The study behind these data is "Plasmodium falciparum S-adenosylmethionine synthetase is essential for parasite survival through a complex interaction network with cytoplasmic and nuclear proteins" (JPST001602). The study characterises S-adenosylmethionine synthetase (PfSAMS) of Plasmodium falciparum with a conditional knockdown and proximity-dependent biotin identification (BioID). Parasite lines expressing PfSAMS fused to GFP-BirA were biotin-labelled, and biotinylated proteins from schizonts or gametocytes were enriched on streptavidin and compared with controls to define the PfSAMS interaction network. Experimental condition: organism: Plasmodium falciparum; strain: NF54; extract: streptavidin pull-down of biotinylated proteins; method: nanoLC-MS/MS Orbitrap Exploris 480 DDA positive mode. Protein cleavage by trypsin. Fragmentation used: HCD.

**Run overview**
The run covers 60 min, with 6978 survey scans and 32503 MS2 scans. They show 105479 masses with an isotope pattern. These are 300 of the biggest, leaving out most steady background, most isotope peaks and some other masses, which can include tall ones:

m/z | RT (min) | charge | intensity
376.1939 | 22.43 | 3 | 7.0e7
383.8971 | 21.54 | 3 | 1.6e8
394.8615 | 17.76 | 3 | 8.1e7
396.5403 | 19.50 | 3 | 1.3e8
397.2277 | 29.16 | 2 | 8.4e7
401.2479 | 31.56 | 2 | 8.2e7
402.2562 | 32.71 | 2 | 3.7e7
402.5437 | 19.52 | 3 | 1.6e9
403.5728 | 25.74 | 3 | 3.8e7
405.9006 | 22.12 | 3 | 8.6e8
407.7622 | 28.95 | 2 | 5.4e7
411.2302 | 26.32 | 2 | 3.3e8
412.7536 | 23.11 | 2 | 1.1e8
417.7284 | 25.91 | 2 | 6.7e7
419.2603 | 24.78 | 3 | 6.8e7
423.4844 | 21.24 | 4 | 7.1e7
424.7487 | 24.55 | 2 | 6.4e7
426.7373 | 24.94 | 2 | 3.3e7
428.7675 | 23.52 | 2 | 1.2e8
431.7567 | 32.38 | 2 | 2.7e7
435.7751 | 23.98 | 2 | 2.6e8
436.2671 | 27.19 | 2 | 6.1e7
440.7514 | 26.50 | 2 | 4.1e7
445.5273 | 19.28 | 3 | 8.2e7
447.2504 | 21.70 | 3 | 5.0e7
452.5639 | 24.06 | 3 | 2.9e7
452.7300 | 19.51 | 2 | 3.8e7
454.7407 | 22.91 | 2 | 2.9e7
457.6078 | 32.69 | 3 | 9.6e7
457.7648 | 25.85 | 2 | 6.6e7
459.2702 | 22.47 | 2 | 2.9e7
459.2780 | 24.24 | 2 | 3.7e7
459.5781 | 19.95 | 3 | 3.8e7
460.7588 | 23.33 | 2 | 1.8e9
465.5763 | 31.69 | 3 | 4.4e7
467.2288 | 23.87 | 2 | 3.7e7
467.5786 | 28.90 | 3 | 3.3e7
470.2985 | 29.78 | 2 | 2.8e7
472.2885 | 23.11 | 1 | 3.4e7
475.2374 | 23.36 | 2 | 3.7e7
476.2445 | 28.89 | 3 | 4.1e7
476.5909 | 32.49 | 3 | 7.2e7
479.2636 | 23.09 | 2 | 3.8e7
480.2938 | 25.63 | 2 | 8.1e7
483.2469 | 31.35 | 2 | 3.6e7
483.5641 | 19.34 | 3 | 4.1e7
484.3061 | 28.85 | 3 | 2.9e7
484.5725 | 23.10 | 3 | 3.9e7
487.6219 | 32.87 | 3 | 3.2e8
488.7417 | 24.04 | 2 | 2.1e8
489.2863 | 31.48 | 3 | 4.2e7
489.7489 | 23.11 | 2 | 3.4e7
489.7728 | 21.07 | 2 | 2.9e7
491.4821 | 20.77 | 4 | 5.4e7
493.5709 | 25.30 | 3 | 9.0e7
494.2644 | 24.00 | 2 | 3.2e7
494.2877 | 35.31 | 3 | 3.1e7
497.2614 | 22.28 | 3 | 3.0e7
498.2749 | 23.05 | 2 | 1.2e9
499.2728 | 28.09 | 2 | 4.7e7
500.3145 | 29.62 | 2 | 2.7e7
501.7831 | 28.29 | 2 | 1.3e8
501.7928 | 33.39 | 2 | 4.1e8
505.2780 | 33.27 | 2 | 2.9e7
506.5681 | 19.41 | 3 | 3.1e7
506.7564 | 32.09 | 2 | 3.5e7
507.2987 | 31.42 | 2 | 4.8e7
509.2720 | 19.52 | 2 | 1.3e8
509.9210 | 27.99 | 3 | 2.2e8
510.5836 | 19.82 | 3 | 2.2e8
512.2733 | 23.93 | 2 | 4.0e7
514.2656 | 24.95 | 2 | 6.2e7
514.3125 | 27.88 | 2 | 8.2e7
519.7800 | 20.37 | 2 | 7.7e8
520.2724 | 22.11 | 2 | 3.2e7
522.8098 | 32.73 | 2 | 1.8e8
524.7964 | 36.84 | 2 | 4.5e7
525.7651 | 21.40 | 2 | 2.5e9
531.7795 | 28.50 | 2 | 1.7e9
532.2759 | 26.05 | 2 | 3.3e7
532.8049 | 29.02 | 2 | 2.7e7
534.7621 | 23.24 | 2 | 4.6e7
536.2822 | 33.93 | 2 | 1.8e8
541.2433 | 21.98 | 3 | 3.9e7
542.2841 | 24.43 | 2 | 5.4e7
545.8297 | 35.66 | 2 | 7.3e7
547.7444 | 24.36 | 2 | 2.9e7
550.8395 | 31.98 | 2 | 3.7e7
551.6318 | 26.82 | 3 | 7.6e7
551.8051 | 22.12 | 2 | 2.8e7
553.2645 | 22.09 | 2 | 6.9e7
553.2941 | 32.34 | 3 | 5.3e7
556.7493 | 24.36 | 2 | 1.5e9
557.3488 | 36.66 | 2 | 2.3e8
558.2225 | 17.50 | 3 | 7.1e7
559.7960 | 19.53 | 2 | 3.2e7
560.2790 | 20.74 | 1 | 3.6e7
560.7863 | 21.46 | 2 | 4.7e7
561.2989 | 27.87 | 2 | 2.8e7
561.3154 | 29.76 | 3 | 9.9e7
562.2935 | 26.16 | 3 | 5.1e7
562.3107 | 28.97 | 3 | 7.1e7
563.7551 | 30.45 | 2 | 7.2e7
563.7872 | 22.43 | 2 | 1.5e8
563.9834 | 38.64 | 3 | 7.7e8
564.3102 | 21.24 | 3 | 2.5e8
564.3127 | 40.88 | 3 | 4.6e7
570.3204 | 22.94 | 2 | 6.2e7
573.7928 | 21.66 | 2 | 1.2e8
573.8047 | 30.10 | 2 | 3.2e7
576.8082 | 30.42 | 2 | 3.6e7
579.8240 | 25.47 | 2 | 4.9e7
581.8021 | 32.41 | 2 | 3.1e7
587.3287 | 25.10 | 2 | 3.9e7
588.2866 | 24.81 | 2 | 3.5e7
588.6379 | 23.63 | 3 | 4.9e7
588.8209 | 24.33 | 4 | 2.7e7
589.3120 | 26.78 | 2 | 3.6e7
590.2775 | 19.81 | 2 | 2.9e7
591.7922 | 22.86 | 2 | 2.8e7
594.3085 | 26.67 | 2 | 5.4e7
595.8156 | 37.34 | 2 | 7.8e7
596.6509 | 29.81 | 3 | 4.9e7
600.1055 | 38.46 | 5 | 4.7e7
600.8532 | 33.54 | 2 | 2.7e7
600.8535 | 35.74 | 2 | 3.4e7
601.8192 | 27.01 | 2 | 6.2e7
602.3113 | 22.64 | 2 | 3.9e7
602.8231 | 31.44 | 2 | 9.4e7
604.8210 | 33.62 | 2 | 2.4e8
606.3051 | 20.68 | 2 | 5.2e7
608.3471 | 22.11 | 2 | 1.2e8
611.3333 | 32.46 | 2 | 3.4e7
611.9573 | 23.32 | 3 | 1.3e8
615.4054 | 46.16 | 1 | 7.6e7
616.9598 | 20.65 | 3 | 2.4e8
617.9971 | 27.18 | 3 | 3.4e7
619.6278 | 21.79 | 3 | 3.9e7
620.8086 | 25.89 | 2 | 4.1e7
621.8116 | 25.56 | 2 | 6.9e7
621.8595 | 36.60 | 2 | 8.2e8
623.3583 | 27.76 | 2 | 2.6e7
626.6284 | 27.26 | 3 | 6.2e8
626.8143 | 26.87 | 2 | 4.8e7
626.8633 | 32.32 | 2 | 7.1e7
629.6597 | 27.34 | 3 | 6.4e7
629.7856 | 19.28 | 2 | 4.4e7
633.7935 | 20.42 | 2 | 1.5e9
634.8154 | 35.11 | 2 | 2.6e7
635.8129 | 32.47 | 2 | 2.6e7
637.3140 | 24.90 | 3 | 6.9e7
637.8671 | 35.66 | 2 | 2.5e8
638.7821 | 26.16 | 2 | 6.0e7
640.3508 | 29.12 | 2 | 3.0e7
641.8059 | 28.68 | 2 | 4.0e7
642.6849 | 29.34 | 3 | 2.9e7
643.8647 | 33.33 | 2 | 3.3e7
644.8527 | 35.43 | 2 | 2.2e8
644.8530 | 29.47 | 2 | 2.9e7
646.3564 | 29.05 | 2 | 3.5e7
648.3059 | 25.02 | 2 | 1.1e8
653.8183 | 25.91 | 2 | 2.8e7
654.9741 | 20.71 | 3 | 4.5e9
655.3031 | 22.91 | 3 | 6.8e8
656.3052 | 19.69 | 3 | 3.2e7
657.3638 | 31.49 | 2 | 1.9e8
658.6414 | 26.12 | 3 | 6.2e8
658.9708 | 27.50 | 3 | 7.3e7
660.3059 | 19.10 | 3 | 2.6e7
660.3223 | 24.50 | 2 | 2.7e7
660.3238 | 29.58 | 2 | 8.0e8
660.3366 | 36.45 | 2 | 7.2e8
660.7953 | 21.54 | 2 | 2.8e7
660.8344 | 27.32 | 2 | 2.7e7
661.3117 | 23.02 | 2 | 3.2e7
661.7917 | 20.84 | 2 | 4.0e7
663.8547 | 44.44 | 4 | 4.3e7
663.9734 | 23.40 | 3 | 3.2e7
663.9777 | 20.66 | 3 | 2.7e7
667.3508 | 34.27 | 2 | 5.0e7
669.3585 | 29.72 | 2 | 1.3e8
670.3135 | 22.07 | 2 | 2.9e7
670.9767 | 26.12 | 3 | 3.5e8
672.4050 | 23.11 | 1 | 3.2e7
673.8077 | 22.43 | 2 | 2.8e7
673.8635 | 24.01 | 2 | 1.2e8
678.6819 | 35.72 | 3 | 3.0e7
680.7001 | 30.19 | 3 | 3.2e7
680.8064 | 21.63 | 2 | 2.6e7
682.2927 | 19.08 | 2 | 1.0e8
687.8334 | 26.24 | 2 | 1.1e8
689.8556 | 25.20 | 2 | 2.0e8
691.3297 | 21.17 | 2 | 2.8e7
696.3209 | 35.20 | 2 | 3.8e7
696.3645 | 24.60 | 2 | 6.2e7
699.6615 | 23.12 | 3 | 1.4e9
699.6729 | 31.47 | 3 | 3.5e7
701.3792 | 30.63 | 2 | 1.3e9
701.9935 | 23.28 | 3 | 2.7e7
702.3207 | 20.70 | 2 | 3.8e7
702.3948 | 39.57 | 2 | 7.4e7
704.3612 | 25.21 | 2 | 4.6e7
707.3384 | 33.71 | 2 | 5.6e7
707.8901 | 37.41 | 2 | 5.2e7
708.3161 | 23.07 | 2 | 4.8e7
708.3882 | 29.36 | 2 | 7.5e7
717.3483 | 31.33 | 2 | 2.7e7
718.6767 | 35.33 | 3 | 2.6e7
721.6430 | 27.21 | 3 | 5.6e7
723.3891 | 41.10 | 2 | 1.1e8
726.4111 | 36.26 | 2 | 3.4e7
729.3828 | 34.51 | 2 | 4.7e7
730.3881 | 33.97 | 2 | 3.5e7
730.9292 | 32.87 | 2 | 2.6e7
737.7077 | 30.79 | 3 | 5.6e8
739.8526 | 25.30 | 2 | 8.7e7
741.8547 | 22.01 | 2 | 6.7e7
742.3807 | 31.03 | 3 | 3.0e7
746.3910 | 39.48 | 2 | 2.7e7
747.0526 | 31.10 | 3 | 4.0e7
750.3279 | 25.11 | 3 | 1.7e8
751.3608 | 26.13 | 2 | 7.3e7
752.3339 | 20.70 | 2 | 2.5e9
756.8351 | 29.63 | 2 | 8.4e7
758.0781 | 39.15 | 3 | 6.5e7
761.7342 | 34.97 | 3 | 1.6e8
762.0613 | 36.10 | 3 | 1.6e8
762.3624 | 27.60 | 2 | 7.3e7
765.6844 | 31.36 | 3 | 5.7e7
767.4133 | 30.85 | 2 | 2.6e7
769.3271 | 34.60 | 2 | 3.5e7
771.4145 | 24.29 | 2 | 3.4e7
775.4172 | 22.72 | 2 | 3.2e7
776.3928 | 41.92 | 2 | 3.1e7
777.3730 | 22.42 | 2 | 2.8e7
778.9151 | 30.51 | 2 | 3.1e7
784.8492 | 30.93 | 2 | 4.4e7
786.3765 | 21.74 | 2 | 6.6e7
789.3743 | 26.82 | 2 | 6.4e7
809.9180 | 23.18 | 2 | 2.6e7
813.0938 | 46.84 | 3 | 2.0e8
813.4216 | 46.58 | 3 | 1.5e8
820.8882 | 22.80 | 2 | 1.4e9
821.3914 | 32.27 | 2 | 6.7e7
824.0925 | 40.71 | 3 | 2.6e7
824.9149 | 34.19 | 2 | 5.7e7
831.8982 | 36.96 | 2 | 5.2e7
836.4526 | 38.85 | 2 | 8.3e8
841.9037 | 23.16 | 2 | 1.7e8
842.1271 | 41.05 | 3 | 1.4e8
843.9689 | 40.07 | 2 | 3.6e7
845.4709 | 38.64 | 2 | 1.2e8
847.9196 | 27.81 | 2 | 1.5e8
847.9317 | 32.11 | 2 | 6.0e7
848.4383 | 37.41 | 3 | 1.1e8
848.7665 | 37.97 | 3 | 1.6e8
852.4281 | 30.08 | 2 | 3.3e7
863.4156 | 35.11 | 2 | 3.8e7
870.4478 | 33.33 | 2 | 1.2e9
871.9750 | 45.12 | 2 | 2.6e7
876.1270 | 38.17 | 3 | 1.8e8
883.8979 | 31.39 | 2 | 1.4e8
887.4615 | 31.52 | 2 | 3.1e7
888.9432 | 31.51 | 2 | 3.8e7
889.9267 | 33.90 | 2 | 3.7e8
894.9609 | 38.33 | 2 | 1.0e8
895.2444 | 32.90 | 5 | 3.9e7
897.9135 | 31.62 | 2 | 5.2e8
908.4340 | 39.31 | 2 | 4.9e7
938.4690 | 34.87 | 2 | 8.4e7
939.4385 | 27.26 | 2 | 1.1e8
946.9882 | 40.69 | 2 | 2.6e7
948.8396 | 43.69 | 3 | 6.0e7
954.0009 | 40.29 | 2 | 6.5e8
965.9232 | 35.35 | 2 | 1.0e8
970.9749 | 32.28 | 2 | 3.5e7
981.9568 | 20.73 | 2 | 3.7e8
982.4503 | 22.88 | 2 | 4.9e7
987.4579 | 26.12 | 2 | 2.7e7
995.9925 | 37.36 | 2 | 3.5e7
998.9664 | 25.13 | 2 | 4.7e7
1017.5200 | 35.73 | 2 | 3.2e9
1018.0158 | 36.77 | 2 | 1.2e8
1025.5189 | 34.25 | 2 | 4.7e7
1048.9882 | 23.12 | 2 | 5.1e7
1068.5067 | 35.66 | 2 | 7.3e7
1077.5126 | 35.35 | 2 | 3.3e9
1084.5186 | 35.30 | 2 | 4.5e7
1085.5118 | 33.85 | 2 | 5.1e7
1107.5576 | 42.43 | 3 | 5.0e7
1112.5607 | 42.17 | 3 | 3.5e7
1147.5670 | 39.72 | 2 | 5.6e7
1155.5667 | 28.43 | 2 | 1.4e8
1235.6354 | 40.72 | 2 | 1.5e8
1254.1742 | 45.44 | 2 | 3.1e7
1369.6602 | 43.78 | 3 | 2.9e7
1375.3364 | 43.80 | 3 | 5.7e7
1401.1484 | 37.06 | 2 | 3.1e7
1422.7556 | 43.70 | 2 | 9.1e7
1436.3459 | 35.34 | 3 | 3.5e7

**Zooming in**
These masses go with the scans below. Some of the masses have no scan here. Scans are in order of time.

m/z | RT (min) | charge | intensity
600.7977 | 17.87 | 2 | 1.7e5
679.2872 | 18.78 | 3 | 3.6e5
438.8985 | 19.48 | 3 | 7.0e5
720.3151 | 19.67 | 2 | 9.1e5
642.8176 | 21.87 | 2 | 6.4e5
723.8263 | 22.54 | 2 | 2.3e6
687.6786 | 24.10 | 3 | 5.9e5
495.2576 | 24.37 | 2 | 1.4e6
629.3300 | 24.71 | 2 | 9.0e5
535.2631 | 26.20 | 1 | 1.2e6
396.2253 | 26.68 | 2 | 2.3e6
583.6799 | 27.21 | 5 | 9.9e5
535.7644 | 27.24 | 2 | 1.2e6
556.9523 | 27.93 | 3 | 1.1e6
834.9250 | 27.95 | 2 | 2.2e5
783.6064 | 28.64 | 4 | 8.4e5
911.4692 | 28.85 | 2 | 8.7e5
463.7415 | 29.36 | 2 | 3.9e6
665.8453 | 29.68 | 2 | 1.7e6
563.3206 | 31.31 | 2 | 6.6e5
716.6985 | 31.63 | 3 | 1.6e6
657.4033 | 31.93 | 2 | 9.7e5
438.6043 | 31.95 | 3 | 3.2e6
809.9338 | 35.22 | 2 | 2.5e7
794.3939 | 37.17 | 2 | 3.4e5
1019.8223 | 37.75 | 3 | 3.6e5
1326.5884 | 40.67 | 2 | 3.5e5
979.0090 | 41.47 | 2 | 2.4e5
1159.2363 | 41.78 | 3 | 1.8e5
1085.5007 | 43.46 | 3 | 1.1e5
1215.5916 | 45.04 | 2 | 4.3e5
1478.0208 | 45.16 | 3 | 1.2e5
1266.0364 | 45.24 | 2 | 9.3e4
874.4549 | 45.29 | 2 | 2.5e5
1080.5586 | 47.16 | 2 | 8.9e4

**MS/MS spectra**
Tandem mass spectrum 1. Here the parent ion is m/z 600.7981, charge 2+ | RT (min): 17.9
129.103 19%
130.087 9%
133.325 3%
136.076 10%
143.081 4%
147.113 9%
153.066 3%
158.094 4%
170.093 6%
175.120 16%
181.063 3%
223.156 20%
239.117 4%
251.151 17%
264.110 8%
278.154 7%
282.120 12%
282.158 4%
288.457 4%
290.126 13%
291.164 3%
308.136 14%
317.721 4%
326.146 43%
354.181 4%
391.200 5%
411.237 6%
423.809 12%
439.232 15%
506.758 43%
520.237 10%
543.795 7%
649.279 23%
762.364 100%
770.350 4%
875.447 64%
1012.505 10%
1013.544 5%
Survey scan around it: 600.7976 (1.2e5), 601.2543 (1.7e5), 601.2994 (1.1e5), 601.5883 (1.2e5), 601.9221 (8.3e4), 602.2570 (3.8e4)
Peak annotations: -
Peptide: not identified

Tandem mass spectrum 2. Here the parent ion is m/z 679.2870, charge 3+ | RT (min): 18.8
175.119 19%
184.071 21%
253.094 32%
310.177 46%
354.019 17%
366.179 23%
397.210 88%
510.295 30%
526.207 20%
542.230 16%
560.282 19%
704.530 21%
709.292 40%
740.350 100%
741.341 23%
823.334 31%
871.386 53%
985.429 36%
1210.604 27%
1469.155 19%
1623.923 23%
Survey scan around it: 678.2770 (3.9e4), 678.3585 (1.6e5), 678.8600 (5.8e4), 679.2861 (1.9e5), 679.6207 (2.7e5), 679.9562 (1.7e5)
Peak annotations: 310.177 -> y2, 397.210 -> y3, 510.295 -> y4, 740.350 -> y6, 871.386 -> y7, 985.429 -> y8, 366.179 -> b3, 709.292 -> b6, 823.334 -> b7, 526.207 -> b9²⁺, 253.094 -> int DH
Peptide: IDHNNDNNNNMDDISYK
Probability correct: 99%
Also possible: none in contention

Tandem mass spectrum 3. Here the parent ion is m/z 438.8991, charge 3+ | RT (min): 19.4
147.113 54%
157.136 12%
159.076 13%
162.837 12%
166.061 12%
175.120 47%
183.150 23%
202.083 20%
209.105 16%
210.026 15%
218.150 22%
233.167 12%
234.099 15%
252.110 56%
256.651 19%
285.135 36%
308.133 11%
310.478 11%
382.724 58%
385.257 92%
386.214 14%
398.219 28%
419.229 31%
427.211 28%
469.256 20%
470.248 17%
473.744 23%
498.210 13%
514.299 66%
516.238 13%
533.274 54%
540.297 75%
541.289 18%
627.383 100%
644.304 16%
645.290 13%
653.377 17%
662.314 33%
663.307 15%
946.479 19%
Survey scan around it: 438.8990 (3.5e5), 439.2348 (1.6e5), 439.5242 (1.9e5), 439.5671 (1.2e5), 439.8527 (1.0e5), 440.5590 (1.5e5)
Peak annotations: 147.113 -> y1, 218.150 -> y2, 419.229 -> y4, 533.274 -> y5, 662.314 -> y6, 398.219 -> b3, 469.256 -> b4, 540.297 -> b5, 653.377 -> b6, 516.238 -> y5-NH3, 644.304 -> y6-H2O, 645.290 -> y6-NH3, 233.167 -> a2, 427.211 -> int FHAA
Peptide: IFHAALENSNAK
Probability correct: 99%
Also possible: none in contention

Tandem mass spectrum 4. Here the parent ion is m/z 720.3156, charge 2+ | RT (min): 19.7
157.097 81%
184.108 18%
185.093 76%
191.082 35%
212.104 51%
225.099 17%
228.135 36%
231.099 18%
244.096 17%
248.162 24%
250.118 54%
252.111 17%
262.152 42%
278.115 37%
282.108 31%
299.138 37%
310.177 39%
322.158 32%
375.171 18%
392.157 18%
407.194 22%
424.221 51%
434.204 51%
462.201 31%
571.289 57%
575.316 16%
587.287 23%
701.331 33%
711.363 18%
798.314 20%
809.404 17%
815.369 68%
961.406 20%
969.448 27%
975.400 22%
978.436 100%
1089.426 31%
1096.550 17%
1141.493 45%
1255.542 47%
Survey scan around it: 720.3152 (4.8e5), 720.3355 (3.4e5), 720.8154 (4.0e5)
Peak annotations: 310.177 -> y2, 424.221 -> y3, 587.287 -> y4, 701.331 -> y5, 815.369 -> y6, 978.436 -> y7, 1141.493 -> y8, 1255.542 -> y9, 185.093 -> b2, 299.138 -> b3, 462.201 -> b4, 407.194 -> y3-NH3, 961.406 -> y7-NH3, 282.108 -> b3-NH3, 157.097 -> a2, 434.204 -> a4, 184.108 -> int PN-CO, 212.104 -> int PN, 250.118 -> int NY-CO, 278.115 -> int NY, 375.171 -> int PNY, 392.157 -> int YNN
Peptide: SPNYYNNYNYK
Probability correct: 99%
Also possible: none in contention

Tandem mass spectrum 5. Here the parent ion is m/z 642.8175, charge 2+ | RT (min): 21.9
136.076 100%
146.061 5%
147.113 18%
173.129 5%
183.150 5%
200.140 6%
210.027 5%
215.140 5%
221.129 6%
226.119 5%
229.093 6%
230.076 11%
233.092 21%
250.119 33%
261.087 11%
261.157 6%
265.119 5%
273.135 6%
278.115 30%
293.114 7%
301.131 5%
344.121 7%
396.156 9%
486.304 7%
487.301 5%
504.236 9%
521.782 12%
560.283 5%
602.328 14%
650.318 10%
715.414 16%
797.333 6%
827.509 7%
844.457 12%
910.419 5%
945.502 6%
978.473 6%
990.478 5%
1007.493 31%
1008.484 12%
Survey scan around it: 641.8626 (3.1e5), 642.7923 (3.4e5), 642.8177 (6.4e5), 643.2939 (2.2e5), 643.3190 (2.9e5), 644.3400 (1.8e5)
Peak annotations: 147.113 -> y1, 602.328 -> y5, 715.414 -> y6, 844.457 -> y7, 278.115 -> b2, 261.087 -> b2-NH3, 250.119 -> a2, 229.093 -> int NN, 265.119 -> int YE-CO, 293.114 -> int YE, 136.076 -> Imm-Y
Peptide: YNYEINNNIK
Probability correct: 99%
Also possible: none in contention

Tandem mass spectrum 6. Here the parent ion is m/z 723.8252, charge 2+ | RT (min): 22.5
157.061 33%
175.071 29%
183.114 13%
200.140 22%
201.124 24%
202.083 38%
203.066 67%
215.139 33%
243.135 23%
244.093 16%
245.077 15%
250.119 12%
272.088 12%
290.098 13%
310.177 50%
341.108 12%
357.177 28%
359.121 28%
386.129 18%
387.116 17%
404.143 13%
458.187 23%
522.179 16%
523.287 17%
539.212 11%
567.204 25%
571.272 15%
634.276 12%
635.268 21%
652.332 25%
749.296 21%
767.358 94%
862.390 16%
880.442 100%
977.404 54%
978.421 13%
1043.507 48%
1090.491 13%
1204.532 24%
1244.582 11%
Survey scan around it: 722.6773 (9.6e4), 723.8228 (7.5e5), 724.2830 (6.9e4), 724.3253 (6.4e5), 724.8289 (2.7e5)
Peak annotations: 310.177 -> y2, 523.287 -> y4, 652.332 -> y5, 767.358 -> y6, 880.442 -> y7, 1043.507 -> y8, 1244.582 -> y10, 203.066 -> b2, 290.098 -> b3, 404.143 -> b4, 567.204 -> b5, 272.088 -> b3-H2O, 386.129 -> b4-H2O, 387.116 -> b4-NH3, 175.071 -> a2, 539.212 -> a5, 202.083 -> int SN, 244.093 -> int EN, 245.077 -> int DE, 341.108 -> int DEN-H2O, 359.121 -> int DEN, 458.187 -> int DENV
Peptide: SDSNYIDENVYK
Probability correct: 99%
Also possible: none in contention

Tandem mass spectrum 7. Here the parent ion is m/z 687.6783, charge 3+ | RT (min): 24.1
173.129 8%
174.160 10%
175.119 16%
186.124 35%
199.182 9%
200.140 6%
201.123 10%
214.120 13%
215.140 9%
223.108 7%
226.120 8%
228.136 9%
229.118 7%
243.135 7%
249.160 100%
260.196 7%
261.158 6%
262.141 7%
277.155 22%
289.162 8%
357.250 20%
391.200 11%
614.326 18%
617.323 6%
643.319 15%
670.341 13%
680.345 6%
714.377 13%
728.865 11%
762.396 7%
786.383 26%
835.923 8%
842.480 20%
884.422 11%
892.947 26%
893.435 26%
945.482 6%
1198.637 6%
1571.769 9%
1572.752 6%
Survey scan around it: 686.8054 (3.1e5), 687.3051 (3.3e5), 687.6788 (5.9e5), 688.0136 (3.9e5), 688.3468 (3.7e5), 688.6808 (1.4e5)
Peak annotations: 260.196 -> y2, 357.250 -> y3, 714.377 -> y6, 842.480 -> y7, 1198.637 -> y10, 728.865 -> y12²⁺, 1571.769 -> y13, 786.383 -> y13²⁺, 835.923 -> y14²⁺, 892.947 -> y15²⁺, 277.155 -> b2, 391.200 -> b3, 884.422 -> y15-NH3²⁺, 249.160 -> a2, 186.124 -> int NV-CO, 200.140 -> int IN-CO, 214.120 -> int NV, 228.136 -> int IN
Peptide: YINVDEEENIKNNEPLK
Probability correct: 99%
Also possible: none in contention

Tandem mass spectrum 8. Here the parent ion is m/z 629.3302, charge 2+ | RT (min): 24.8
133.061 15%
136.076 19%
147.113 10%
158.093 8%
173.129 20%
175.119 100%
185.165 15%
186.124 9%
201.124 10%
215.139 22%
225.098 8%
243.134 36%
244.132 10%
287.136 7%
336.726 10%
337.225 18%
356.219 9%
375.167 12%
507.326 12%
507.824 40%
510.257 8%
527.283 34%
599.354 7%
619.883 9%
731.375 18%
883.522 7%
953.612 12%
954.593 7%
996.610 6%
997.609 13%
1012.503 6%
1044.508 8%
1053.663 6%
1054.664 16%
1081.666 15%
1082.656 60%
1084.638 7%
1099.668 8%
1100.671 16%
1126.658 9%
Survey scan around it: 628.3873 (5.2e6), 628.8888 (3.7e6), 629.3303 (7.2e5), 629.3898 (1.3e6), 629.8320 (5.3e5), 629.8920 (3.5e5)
Peak annotations: 133.061 -> y1, 527.283 -> y5, 244.132 -> b2, 731.375 -> b6, 1012.503 -> b9, 510.257 -> y5-NH3, 136.076 -> Imm-Y
Peptide: KDPNYIPPSIN
Probability correct: 90%
Also possible: none in contention

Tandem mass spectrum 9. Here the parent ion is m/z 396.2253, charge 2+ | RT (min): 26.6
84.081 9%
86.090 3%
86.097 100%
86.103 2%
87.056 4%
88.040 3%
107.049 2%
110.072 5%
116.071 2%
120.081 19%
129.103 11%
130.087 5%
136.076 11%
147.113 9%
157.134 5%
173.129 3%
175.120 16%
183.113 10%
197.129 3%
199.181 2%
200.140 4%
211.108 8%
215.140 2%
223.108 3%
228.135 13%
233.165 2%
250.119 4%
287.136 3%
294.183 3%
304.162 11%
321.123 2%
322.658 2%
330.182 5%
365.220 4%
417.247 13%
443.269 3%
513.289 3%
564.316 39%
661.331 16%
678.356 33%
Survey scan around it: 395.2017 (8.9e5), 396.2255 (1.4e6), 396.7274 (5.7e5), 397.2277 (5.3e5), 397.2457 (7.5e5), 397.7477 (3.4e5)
Peak annotations: 175.120 -> y1, 304.162 -> y2, 417.247 -> y3, 564.316 -> y4, 228.135 -> b3, 287.136 -> y2-NH3, 200.140 -> a3, 86.097 -> Imm-L/I, 120.081 -> Imm-F
Peptide: GAVFLER
Probability correct: 90%
Also possible: none in contention

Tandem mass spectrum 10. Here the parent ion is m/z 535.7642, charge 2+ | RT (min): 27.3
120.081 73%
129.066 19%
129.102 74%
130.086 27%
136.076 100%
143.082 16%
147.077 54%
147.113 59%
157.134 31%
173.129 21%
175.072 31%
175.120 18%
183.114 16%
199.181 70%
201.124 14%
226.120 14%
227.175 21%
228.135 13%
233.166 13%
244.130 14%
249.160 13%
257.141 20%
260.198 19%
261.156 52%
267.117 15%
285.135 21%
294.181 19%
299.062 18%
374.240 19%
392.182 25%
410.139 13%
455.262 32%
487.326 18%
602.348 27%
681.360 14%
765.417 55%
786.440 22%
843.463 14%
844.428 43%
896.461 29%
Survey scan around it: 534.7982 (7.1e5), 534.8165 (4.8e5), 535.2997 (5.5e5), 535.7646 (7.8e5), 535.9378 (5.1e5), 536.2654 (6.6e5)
Peak annotations: 147.113 -> y1, 261.156 -> y2, 374.240 -> y3, 487.326 -> y4, 602.348 -> y5, 765.417 -> y6, 896.461 -> y7, 175.072 -> b2, 129.102 -> y1-H2O, 130.086 -> y1-NH3, 244.130 -> y2-NH3, 147.077 -> a2, 199.181 -> int LI-CO, 227.175 -> int LI, 228.135 -> int IN, 392.182 -> int YDL, 410.139 -> int MYD, 136.076 -> Imm-Y
Peptide: SSMYDLINK
Probability correct: 99%
Also possible: none in contention

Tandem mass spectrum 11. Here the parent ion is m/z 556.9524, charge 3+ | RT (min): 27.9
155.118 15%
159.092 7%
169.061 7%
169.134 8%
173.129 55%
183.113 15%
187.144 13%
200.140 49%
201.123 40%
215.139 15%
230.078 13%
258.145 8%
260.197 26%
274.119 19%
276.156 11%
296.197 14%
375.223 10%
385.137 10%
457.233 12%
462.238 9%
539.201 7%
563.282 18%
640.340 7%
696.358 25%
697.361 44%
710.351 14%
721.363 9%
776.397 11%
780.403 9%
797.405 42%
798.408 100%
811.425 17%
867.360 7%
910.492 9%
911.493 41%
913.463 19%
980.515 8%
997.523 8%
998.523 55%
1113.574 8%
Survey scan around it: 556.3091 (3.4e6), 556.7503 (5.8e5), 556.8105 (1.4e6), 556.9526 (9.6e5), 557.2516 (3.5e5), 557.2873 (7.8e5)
Peak annotations: 260.197 -> y2, 776.397 -> y6, 913.463 -> y7, 457.233 -> y7²⁺, 1113.574 -> y9, 721.363 -> y12²⁺, 200.140 -> a2
Peptide: NINDVSIHELNC[+57.0215]LK
Probability correct: 90%
Also possible: none in contention

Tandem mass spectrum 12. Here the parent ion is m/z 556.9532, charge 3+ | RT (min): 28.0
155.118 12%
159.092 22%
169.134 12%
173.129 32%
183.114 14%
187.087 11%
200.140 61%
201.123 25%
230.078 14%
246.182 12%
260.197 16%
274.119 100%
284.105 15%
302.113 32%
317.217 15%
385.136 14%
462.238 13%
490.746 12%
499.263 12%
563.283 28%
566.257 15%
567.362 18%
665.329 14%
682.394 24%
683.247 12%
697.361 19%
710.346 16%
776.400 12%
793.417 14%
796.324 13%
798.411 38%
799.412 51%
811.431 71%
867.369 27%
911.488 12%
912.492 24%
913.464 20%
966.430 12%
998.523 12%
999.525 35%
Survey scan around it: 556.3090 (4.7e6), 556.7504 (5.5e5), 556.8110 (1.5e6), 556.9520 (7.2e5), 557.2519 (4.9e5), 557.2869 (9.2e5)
The same precursor as scan 11 and at about the same time. Recurring here: scan 11's y2, y6 and y7.
Peak annotations: 260.197 -> y2, 776.400 -> y6, 913.464 -> y7, 200.140 -> a2
Peptide: NINDVSIHELNC[+57.0215]LK
Probability correct: 60%
Also possible: another sequence or form (40%)

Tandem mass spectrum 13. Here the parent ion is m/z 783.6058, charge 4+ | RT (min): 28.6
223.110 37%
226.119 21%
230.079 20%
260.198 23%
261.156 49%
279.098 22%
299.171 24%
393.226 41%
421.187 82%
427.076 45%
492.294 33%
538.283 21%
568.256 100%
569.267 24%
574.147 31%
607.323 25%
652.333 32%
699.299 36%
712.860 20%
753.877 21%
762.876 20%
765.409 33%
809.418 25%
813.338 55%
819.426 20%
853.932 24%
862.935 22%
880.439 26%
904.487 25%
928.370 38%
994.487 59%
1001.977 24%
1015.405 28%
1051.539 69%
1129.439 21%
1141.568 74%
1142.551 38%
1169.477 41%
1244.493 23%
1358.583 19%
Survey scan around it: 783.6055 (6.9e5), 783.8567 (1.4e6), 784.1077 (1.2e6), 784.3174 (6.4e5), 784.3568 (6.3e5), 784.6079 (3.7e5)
Peak annotations: 261.156 -> y2, 421.187 -> y3, 568.256 -> y4, 699.299 -> y5, 813.338 -> y6, 928.370 -> y7, 1015.405 -> y8, 1129.439 -> y9, 393.226 -> b4, 492.294 -> b5, 607.323 -> b6, 809.418 -> b8, 1051.539 -> b10, 762.876 -> b14²⁺, 819.426 -> b15²⁺, 862.935 -> b16²⁺, 1001.977 -> b18²⁺, 904.487 -> b9-H2O, 753.877 -> b14-H2O²⁺, 853.932 -> b16-H2O²⁺, 230.079 -> int DN, 279.098 -> int YD
Peptide: GVVHVDTTLEKEDTLSYDNSDNMFC[+57.0215]NK
Probability correct: 99%
Also possible: none in contention

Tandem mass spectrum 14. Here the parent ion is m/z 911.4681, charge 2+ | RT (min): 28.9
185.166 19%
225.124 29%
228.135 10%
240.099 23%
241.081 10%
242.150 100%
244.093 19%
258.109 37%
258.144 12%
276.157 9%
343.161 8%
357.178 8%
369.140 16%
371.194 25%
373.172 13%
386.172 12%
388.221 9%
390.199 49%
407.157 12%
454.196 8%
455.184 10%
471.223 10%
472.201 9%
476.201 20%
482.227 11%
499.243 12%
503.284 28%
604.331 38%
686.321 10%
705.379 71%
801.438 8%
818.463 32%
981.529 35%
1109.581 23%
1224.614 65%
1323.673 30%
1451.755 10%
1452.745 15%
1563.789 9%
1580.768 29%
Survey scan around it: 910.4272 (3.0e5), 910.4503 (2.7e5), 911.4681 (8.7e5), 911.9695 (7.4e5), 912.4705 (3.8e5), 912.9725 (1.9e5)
Peak annotations: 276.157 -> y2, 390.199 -> y3, 503.284 -> y4, 604.331 -> y5, 705.379 -> y6, 818.463 -> y7, 981.529 -> y8, 1109.581 -> y9, 1224.614 -> y10, 1323.673 -> y11, 1451.755 -> y12, 1580.768 -> y13, 242.150 -> b2, 371.194 -> b3, 258.144 -> y2-H2O, 373.172 -> y3-NH3, 801.438 -> y7-NH3, 225.124 -> b2-NH3, 482.227 -> b4-NH3, 228.135 -> int QV, 240.099 -> int QE-H2O, 244.093 -> int DQ, 258.109 -> int QE, 343.161 -> int QVD, 357.178 -> int EQV, 407.157 -> int DQY, 471.223 -> int QVDQ, 472.201 -> int EQVD
Peptide: LQEQVDQYITTINEK
Probability correct: 99%
Also possible: none in contention

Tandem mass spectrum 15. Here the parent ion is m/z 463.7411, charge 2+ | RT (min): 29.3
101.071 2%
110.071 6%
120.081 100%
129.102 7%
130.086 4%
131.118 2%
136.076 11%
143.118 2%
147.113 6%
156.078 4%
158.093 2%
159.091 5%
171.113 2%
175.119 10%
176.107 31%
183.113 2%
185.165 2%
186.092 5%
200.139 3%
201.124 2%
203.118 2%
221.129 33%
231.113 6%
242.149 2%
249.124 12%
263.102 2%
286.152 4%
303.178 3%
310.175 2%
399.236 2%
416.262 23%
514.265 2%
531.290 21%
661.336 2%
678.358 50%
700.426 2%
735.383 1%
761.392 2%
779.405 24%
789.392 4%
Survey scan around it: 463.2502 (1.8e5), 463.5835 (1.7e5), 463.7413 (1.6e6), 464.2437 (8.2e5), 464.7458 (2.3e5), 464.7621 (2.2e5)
Peak annotations: 175.119 -> y1, 303.178 -> y2, 416.262 -> y3, 531.290 -> y4, 678.358 -> y5, 779.405 -> y6, 249.124 -> b2, 158.093 -> y1-NH3, 286.152 -> y2-NH3, 399.236 -> y3-NH3, 514.265 -> y4-NH3, 661.336 -> y5-NH3, 761.392 -> y6-H2O, 231.113 -> b2-H2O, 221.129 -> a2, 242.149 -> int LQ, 263.102 -> int FD, 101.071 -> Imm-Q, 120.081 -> Imm-F
Peptide: FTFDLQR
Probability correct: 99%
Also possible: none in contention

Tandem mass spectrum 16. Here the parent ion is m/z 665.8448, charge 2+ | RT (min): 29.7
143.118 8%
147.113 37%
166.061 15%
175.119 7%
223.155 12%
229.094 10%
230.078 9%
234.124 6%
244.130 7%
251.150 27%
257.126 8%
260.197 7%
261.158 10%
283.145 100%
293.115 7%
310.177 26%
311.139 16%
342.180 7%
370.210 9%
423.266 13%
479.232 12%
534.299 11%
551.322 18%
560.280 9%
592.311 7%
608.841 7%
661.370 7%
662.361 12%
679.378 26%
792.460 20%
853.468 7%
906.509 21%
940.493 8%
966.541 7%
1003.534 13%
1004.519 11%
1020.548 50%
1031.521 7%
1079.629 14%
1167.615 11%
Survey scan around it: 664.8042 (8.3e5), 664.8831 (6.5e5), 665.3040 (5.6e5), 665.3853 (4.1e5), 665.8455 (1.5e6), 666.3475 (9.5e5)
Peak annotations: 147.113 -> y1, 310.177 -> y2, 423.266 -> y3, 551.322 -> y4, 679.378 -> y5, 792.460 -> y6, 906.509 -> y7, 1020.548 -> y8, 1167.615 -> y9, 311.139 -> b2, 534.299 -> y4-NH3, 662.361 -> y5-NH3, 1003.534 -> y8-NH3, 283.145 -> a2, 229.094 -> int NN, 257.126 -> int QQ, 342.180 -> int NNL, 370.210 -> int LQQ
Peptide: YFNNLQQLYK
Probability correct: 99%
Also possible: none in contention

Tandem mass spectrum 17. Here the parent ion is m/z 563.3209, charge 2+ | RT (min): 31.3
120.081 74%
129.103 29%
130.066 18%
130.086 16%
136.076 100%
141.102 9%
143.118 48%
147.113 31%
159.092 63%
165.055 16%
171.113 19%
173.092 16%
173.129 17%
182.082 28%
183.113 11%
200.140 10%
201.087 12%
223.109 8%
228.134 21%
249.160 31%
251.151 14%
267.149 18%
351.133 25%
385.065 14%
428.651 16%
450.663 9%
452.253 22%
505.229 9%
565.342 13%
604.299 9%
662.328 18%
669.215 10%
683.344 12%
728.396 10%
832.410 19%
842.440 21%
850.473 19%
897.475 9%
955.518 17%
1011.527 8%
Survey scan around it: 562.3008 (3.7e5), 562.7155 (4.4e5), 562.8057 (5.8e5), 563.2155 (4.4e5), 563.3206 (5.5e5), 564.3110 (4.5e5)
Peak annotations: 147.113 -> y1, 452.253 -> y4, 565.342 -> y5, 728.396 -> y6, 842.440 -> y7, 955.518 -> y8, 171.113 -> b2, 129.103 -> y1-H2O, 130.086 -> y1-NH3, 143.118 -> a2, 200.140 -> int IN-CO, 228.134 -> int IN, 120.081 -> Imm-F, 136.076 -> Imm-Y
Peptide: AVINYIGFTK
Probability correct: 99%
Also possible: none in contention

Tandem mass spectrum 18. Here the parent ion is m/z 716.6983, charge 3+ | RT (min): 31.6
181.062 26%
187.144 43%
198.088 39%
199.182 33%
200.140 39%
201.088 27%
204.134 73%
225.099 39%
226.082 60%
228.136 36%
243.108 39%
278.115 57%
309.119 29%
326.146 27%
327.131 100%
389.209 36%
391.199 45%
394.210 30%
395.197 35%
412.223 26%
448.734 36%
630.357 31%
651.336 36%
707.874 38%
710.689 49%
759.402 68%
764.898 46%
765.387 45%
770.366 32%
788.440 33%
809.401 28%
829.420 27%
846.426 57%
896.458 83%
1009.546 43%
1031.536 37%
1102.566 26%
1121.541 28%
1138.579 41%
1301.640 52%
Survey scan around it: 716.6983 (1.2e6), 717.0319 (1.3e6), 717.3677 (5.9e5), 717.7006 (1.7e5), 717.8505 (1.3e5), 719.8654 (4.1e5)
Peak annotations: 204.134 -> y2, 389.209 -> y4, 630.357 -> y6, 759.402 -> y7, 896.458 -> y8, 448.734 -> y8²⁺, 1009.546 -> y9, 1138.579 -> y10, 1301.640 -> y11, 651.336 -> y11²⁺, 707.874 -> y12²⁺, 764.898 -> y13²⁺, 846.426 -> y14²⁺, 243.108 -> b2, 225.099 -> b2-H2O, 226.082 -> b2-NH3, 326.146 -> b3-H2O, 327.131 -> b3-NH3, 829.420 -> b7-H2O, 1121.541 -> b9-H2O, 710.689 -> prec-H2O³⁺, 200.140 -> int NL-CO, 228.136 -> int NL, 278.115 -> int YN, 391.199 -> int LYN
Peptide: QNTLYNLYELHEQLGQGK
Probability correct: 99%
Also possible: none in contention

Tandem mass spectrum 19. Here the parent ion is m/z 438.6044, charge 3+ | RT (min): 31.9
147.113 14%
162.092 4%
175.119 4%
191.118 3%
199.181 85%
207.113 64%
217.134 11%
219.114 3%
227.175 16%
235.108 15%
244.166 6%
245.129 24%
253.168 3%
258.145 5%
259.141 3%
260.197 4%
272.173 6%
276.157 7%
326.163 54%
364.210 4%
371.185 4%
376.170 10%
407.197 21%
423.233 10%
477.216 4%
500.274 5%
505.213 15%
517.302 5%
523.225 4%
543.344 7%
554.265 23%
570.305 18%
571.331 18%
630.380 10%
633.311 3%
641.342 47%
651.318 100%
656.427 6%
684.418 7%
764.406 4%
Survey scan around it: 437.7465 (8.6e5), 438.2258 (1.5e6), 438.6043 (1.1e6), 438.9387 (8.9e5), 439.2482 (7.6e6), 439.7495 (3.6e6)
Peak annotations: 147.113 -> y1, 260.197 -> y2, 517.302 -> y4, 630.380 -> y5, 571.331 -> b5, 684.418 -> b6, 500.274 -> y4-NH3, 253.168 -> b2-NH3, 175.119 -> b3-H2O²⁺, 543.344 -> a5, 656.427 -> a6
Peptide: LRPGFIIQELK
Probability correct: 85%
Also possible: another sequence or form (15%)

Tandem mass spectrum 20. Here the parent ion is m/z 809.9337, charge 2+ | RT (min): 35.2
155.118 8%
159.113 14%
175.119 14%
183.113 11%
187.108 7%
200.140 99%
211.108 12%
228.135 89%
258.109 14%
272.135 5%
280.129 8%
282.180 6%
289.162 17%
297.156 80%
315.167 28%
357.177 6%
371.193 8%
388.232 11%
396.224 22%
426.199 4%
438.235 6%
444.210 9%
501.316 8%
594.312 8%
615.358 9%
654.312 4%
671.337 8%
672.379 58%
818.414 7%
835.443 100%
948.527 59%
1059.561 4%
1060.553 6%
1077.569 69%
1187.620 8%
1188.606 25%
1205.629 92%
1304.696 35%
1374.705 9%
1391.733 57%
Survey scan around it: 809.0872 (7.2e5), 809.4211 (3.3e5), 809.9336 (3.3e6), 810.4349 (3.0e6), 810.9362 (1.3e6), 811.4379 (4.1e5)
Peak annotations: 175.119 -> y1, 289.162 -> y2, 388.232 -> y3, 501.316 -> y4, 615.358 -> y5, 672.379 -> y6, 835.443 -> y7, 948.527 -> y8, 1077.569 -> y9, 1205.629 -> y10, 1304.696 -> y11, 1391.733 -> y12, 228.135 -> b2, 315.167 -> b3, 671.337 -> b6, 272.135 -> y2-NH3, 818.414 -> y7-NH3, 1059.561 -> y9-H2O, 1187.620 -> y10-H2O, 1188.606 -> y10-NH3, 594.312 -> y10-H2O²⁺, 1374.705 -> y12-NH3, 211.108 -> b2-NH3, 297.156 -> b3-H2O, 396.224 -> b4-H2O, 654.312 -> b6-NH3, 200.140 -> a2, 159.113 -> int SV-CO, 187.108 -> int SV, 258.109 -> int QE, 357.177 -> int VQE, 371.193 -> int QEI, 444.210 -> int SVQE
Peptide: NLSVQEIYGNLVNR
Probability correct: 99%
Also possible: none in contention

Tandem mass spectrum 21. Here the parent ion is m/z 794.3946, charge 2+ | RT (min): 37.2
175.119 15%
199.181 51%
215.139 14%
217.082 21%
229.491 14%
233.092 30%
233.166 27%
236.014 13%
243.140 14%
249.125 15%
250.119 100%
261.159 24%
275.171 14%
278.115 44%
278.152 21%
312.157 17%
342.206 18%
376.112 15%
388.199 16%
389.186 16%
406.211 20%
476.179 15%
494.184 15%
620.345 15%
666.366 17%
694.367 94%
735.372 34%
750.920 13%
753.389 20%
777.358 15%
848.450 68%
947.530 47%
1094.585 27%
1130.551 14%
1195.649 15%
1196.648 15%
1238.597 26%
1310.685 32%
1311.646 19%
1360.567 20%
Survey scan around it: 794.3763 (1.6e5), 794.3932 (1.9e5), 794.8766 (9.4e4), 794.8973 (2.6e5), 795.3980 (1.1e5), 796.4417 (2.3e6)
Peak annotations: 278.152 -> y2, 406.211 -> y3, 620.345 -> y5, 735.372 -> y6, 848.450 -> y7, 947.530 -> y8, 1094.585 -> y9, 1195.649 -> y10, 1310.685 -> y11, 278.115 -> b2, 494.184 -> b4, 389.186 -> y3-NH3, 376.112 -> b3-NH3, 476.179 -> b4-H2O, 250.119 -> a2, 215.139 -> int TI, 217.082 -> int DT, 249.125 -> int TF, 1196.648 -> y10+i
Peptide: NYDTFVLDTIQMK
Probability correct: 99%
Also possible: none in contention

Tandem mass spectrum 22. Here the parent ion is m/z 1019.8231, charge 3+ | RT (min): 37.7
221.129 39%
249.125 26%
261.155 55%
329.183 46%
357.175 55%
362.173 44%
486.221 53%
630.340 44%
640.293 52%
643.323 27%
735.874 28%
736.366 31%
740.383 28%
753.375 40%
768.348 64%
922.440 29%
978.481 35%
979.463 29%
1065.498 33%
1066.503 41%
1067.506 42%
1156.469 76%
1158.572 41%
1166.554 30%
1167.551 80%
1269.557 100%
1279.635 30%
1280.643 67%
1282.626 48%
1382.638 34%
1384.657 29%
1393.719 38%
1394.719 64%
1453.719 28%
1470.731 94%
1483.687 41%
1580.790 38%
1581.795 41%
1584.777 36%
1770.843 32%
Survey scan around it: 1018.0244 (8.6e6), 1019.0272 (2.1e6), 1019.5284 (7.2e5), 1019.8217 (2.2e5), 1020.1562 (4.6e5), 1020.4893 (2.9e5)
Peak annotations: 261.155 -> y2, 768.348 -> y7, 1470.731 -> y13, 735.874 -> y13²⁺, 1584.777 -> y14, 1770.843 -> y15, 1158.572 -> y20²⁺, 249.125 -> b2, 1453.719 -> y13-NH3, 1269.557 -> b11-H2O, 221.129 -> a2, 362.173 -> int PTY
Peptide: FTSNYEPTYIAWNPIQNHIFSSADNK
Probability correct: 90%
Also possible: none in contention

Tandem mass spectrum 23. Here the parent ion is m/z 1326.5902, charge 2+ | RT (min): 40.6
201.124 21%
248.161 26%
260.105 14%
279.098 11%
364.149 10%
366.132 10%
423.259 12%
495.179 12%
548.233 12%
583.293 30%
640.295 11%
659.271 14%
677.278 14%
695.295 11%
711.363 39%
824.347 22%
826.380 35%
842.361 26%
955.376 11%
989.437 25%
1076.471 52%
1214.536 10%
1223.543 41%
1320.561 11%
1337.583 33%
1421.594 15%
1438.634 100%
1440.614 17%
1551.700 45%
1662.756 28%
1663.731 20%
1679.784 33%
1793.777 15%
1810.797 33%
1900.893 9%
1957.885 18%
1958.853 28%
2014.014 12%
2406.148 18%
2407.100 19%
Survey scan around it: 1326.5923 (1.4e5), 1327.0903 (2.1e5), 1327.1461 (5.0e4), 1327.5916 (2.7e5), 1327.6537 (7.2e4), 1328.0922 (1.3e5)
Peak annotations: 423.259 -> y3, 583.293 -> y4, 711.363 -> y5, 826.380 -> y6, 989.437 -> y7, 1076.471 -> y8, 1223.543 -> y9, 1337.583 -> y10, 1438.634 -> y11, 1551.700 -> y12, 1679.784 -> y13, 1810.797 -> y14, 1957.885 -> y15, 201.124 -> b2, 695.295 -> b6, 842.361 -> b7, 1214.536 -> b10, 1663.731 -> b14, 1320.561 -> y10-NH3, 1421.594 -> y11-NH3, 1662.756 -> y13-NH3, 1793.777 -> y14-NH3, 548.233 -> b5-H2O, 677.278 -> b6-H2O, 824.347 -> b7-H2O, 955.376 -> b8-H2O, 260.105 -> int MQ, 279.098 -> int YD, 364.149 -> int SEF, 366.132 -> int YDS
Peptide: SIYDSEFMQITNFSYDQC[+57.0215]YLK
Probability correct: 99%
Also possible: none in contention

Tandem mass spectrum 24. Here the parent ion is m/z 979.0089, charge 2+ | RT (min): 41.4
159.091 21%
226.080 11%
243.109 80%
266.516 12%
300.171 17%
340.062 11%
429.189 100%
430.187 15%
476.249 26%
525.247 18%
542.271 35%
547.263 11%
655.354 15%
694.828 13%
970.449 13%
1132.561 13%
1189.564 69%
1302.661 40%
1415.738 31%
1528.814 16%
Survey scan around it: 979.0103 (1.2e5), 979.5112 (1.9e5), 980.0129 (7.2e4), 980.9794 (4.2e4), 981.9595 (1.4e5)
Peak annotations: 476.249 -> y4, 1132.561 -> y10, 1189.564 -> y11, 1302.661 -> y12, 1415.738 -> y13, 1528.814 -> y14, 243.109 -> b2, 429.189 -> b3, 542.271 -> b4, 655.354 -> b5, 226.080 -> b2-NH3, 525.247 -> b4-NH3, 300.171 -> int WI, 159.091 -> Imm-W
Peptide: NQWILIGDVIDDVNTNK
Probability correct: 90%
Also possible: none in contention

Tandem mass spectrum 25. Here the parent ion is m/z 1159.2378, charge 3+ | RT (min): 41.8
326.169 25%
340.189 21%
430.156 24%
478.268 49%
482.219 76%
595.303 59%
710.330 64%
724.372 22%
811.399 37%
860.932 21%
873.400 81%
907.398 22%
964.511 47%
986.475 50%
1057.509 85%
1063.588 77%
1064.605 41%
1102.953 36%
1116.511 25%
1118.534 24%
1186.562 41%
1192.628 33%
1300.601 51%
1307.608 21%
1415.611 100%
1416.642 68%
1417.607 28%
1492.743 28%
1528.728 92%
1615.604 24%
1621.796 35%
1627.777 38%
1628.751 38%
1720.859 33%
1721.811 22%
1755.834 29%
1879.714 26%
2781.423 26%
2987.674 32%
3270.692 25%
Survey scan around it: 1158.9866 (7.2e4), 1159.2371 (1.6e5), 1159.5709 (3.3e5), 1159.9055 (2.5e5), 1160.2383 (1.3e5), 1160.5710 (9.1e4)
Peak annotations: 482.219 -> y3, 595.303 -> y4, 710.330 -> y5, 873.400 -> y6, 986.475 -> y7, 1057.509 -> y8, 1186.562 -> y9, 1300.601 -> y10, 1415.611 -> y11, 1528.728 -> y12, 1627.777 -> y13, 1755.834 -> y14, 964.511 -> b9, 1063.588 -> b10, 1192.628 -> b11, 1492.743 -> b14, 1621.796 -> b15, 811.399 -> b15²⁺, 1720.859 -> b16, 860.932 -> b16²⁺, 430.156 -> int ENAD
Peptide: NATLSVHQLVENADEVQVIDNEALYDIC[+57.0215]FR
Probability correct: 99%
Also possible: none in contention

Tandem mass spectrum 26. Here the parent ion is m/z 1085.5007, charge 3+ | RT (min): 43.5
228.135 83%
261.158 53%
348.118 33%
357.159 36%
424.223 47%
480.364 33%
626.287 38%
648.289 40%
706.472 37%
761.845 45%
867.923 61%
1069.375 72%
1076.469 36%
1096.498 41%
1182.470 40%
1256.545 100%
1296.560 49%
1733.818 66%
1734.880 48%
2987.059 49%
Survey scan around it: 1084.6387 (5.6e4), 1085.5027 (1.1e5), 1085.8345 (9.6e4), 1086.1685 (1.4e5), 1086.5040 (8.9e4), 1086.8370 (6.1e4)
Peak annotations: 261.158 -> y2, 424.223 -> y3, 626.287 -> y5, 1096.498 -> y9, 1256.545 -> y10, 1069.375 -> b9, 1182.470 -> b10, 648.289 -> b11²⁺, 761.845 -> b13²⁺, 228.135 -> int NI
Peptide: ETHNNDEDNIINIYSLLC[+57.0215]LNNEAMYNK
Probability correct: 90%
Also possible: none in contention

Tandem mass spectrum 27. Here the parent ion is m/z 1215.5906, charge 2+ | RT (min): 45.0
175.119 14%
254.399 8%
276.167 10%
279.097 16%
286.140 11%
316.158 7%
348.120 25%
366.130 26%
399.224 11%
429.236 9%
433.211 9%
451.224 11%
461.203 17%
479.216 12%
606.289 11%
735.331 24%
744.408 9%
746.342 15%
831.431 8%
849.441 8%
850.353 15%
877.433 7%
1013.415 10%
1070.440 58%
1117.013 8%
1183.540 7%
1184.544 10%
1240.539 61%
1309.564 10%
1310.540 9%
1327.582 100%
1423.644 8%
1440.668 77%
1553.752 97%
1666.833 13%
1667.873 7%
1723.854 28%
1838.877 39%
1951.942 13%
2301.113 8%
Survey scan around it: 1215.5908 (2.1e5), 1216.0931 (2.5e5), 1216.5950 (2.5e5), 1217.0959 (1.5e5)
Peak annotations: 175.119 -> y1, 276.167 -> y2, 606.289 -> y5, 735.331 -> y6, 850.353 -> y7, 1013.415 -> y8, 1070.440 -> y9, 1183.540 -> y10, 1240.539 -> y11, 1327.582 -> y12, 1440.668 -> y13, 1553.752 -> y14, 1666.833 -> y15, 1723.854 -> y16, 1838.877 -> y17, 1951.942 -> y18, 279.097 -> b2, 366.130 -> b3, 479.216 -> b4, 877.433 -> b8, 1309.564 -> y12-H2O, 1310.540 -> y12-NH3, 1423.644 -> y13-NH3, 348.120 -> b3-H2O, 461.203 -> b4-H2O, 746.342 -> b7-H2O, 849.441 -> a8, 286.140 -> int IDG, 399.224 -> int IIDG, 429.236 -> int DSII, 1184.544 -> y10+i
Peptide: YDSIIDGILLSGLGYDESNETR
Probability correct: 99%
Also possible: none in contention

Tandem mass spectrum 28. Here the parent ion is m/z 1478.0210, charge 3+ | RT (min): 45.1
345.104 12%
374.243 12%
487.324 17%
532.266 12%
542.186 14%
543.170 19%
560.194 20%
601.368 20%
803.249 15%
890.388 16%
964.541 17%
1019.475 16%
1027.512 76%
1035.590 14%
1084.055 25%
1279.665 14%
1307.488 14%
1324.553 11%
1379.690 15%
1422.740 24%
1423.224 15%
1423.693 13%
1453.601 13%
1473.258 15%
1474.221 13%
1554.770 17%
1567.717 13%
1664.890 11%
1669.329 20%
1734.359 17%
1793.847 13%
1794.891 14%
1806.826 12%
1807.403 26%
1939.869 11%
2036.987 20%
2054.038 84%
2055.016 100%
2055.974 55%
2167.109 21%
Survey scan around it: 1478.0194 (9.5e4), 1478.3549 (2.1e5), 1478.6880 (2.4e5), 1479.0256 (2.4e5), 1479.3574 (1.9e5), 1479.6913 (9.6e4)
Peak annotations: 374.243 -> y3, 487.324 -> y4, 601.368 -> y5, 964.541 -> y8, 1035.590 -> y9, 2054.038 -> y17, 1027.512 -> y17²⁺, 2167.109 -> y18, 1084.055 -> y18²⁺, 1422.740 -> y24²⁺, 1473.258 -> y25²⁺, 1554.770 -> y26²⁺, 560.194 -> b5, 2036.987 -> y17-NH3, 542.186 -> b5-H2O, 543.170 -> b5-NH3, 803.249 -> b7-NH3, 1307.488 -> b11-NH3, 345.104 -> int NDD
Peptide: NTNDDMEFEDIYTSSINYLLPEYNKEEEASYLNLINK
Probability correct: 90%
Also possible: none in contention

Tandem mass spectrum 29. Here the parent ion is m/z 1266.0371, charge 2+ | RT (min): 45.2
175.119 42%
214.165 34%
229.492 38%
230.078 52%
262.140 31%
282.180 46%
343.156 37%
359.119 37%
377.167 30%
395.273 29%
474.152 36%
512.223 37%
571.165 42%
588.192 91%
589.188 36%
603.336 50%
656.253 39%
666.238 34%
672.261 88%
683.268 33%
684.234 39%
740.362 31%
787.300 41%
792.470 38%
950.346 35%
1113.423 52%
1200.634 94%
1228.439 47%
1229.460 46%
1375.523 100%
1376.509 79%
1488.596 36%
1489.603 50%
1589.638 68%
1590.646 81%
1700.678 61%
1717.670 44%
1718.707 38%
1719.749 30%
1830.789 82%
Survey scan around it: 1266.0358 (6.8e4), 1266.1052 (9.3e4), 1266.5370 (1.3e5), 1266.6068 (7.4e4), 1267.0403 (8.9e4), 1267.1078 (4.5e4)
Peak annotations: 262.140 -> y2, 672.261 -> y5, 787.300 -> y6, 950.346 -> y7, 1113.423 -> y8, 1228.439 -> y9, 1375.523 -> y10, 1488.596 -> y11, 1589.638 -> y12, 1830.789 -> y14, 230.078 -> b2, 359.119 -> b3, 588.192 -> b5, 1700.678 -> y13-NH3, 571.165 -> b5-NH3, 683.268 -> b6-H2O, 684.234 -> b6-NH3, 1489.603 -> y11+i, 1590.646 -> y12+i
Peptide: NDENDIIQTLFDYYDC[+57.0215]SYDK
Probability correct: 99%
Also possible: none in contention

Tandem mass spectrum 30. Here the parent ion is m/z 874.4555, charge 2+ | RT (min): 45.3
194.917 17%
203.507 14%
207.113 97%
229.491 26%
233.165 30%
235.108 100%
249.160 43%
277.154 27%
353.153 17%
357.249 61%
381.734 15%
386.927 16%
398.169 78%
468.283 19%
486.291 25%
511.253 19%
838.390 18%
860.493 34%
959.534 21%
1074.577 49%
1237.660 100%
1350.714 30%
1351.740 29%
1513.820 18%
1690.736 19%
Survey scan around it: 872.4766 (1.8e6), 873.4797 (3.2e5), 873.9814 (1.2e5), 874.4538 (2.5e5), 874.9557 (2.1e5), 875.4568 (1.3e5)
Peak annotations: 357.249 -> y3, 486.291 -> y4, 860.493 -> y7, 1074.577 -> y9, 1237.660 -> y10, 1350.714 -> y11, 1513.820 -> y12, 235.108 -> b2, 398.169 -> b3, 511.253 -> b4, 468.283 -> y4-H2O, 207.113 -> a2, 249.160 -> int YL-CO, 277.154 -> int YL
Peptide: SFYLYDVFNIEPIK
Probability correct: 99%
Also possible: none in contention

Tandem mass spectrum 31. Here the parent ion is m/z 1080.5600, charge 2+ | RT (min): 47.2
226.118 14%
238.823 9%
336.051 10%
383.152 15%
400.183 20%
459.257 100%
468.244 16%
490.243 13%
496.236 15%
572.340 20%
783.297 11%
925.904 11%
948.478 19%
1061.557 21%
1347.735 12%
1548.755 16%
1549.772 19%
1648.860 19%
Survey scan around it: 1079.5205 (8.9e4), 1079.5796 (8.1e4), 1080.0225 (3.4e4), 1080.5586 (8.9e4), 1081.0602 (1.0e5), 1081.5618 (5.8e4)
Peak annotations: 459.257 -> y4, 572.340 -> y5, 948.478 -> y8, 1061.557 -> y9, 400.183 -> b4, 383.152 -> b4-NH3, 496.236 -> b5-NH3, 226.118 -> int PQ
Peptide: GIDNIVC[+57.0215]DLVINFDIPQSK
Probability correct: 90%
Also possible: none in contention

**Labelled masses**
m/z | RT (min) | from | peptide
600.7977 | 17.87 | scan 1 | unassigned
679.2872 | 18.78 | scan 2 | IDHNNDNNNNMDDISYK
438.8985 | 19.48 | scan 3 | IFHAALENSNAK
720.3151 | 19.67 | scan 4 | SPNYYNNYNYK
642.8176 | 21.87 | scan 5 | YNYEINNNIK
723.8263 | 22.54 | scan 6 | SDSNYIDENVYK
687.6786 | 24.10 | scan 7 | YINVDEEENIKNNEPLK
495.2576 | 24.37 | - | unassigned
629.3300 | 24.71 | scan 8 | KDPNYIPPSIN
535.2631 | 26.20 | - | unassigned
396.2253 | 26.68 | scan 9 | GAVFLER
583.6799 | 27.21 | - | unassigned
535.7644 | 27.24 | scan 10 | SSMYDLINK
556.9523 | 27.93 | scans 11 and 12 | NINDVSIHELNC[+57.0215]LK
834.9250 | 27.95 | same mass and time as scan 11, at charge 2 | NINDVSIHELNC[+57.0215]LK
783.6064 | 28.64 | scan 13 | GVVHVDTTLEKEDTLSYDNSDNMFC[+57.0215]NK
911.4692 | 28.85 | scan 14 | LQEQVDQYITTINEK
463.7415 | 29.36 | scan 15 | FTFDLQR
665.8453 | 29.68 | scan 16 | YFNNLQQLYK
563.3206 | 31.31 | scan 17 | AVINYIGFTK
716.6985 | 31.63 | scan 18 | QNTLYNLYELHEQLGQGK
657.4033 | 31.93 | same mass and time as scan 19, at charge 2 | LRPGFIIQELK
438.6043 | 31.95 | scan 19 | LRPGFIIQELK
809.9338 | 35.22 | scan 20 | NLSVQEIYGNLVNR
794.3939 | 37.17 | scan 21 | NYDTFVLDTIQMK
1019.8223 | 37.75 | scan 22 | FTSNYEPTYIAWNPIQNHIFSSADNK
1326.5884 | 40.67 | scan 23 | SIYDSEFMQITNFSYDQC[+57.0215]YLK
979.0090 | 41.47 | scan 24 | NQWILIGDVIDDVNTNK
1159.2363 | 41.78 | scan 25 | NATLSVHQLVENADEVQVIDNEALYDIC[+57.0215]FR
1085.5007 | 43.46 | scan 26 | ETHNNDEDNIINIYSLLC[+57.0215]LNNEAMYNK
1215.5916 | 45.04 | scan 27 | YDSIIDGILLSGLGYDESNETR
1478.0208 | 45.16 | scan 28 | NTNDDMEFEDIYTSSINYLLPEYNKEEEASYLNLINK
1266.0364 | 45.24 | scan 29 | NDENDIIQTLFDYYDC[+57.0215]SYDK
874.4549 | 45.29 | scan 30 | SFYLYDVFNIEPIK
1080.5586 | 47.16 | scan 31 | GIDNIVC[+57.0215]DLVINFDIPQSK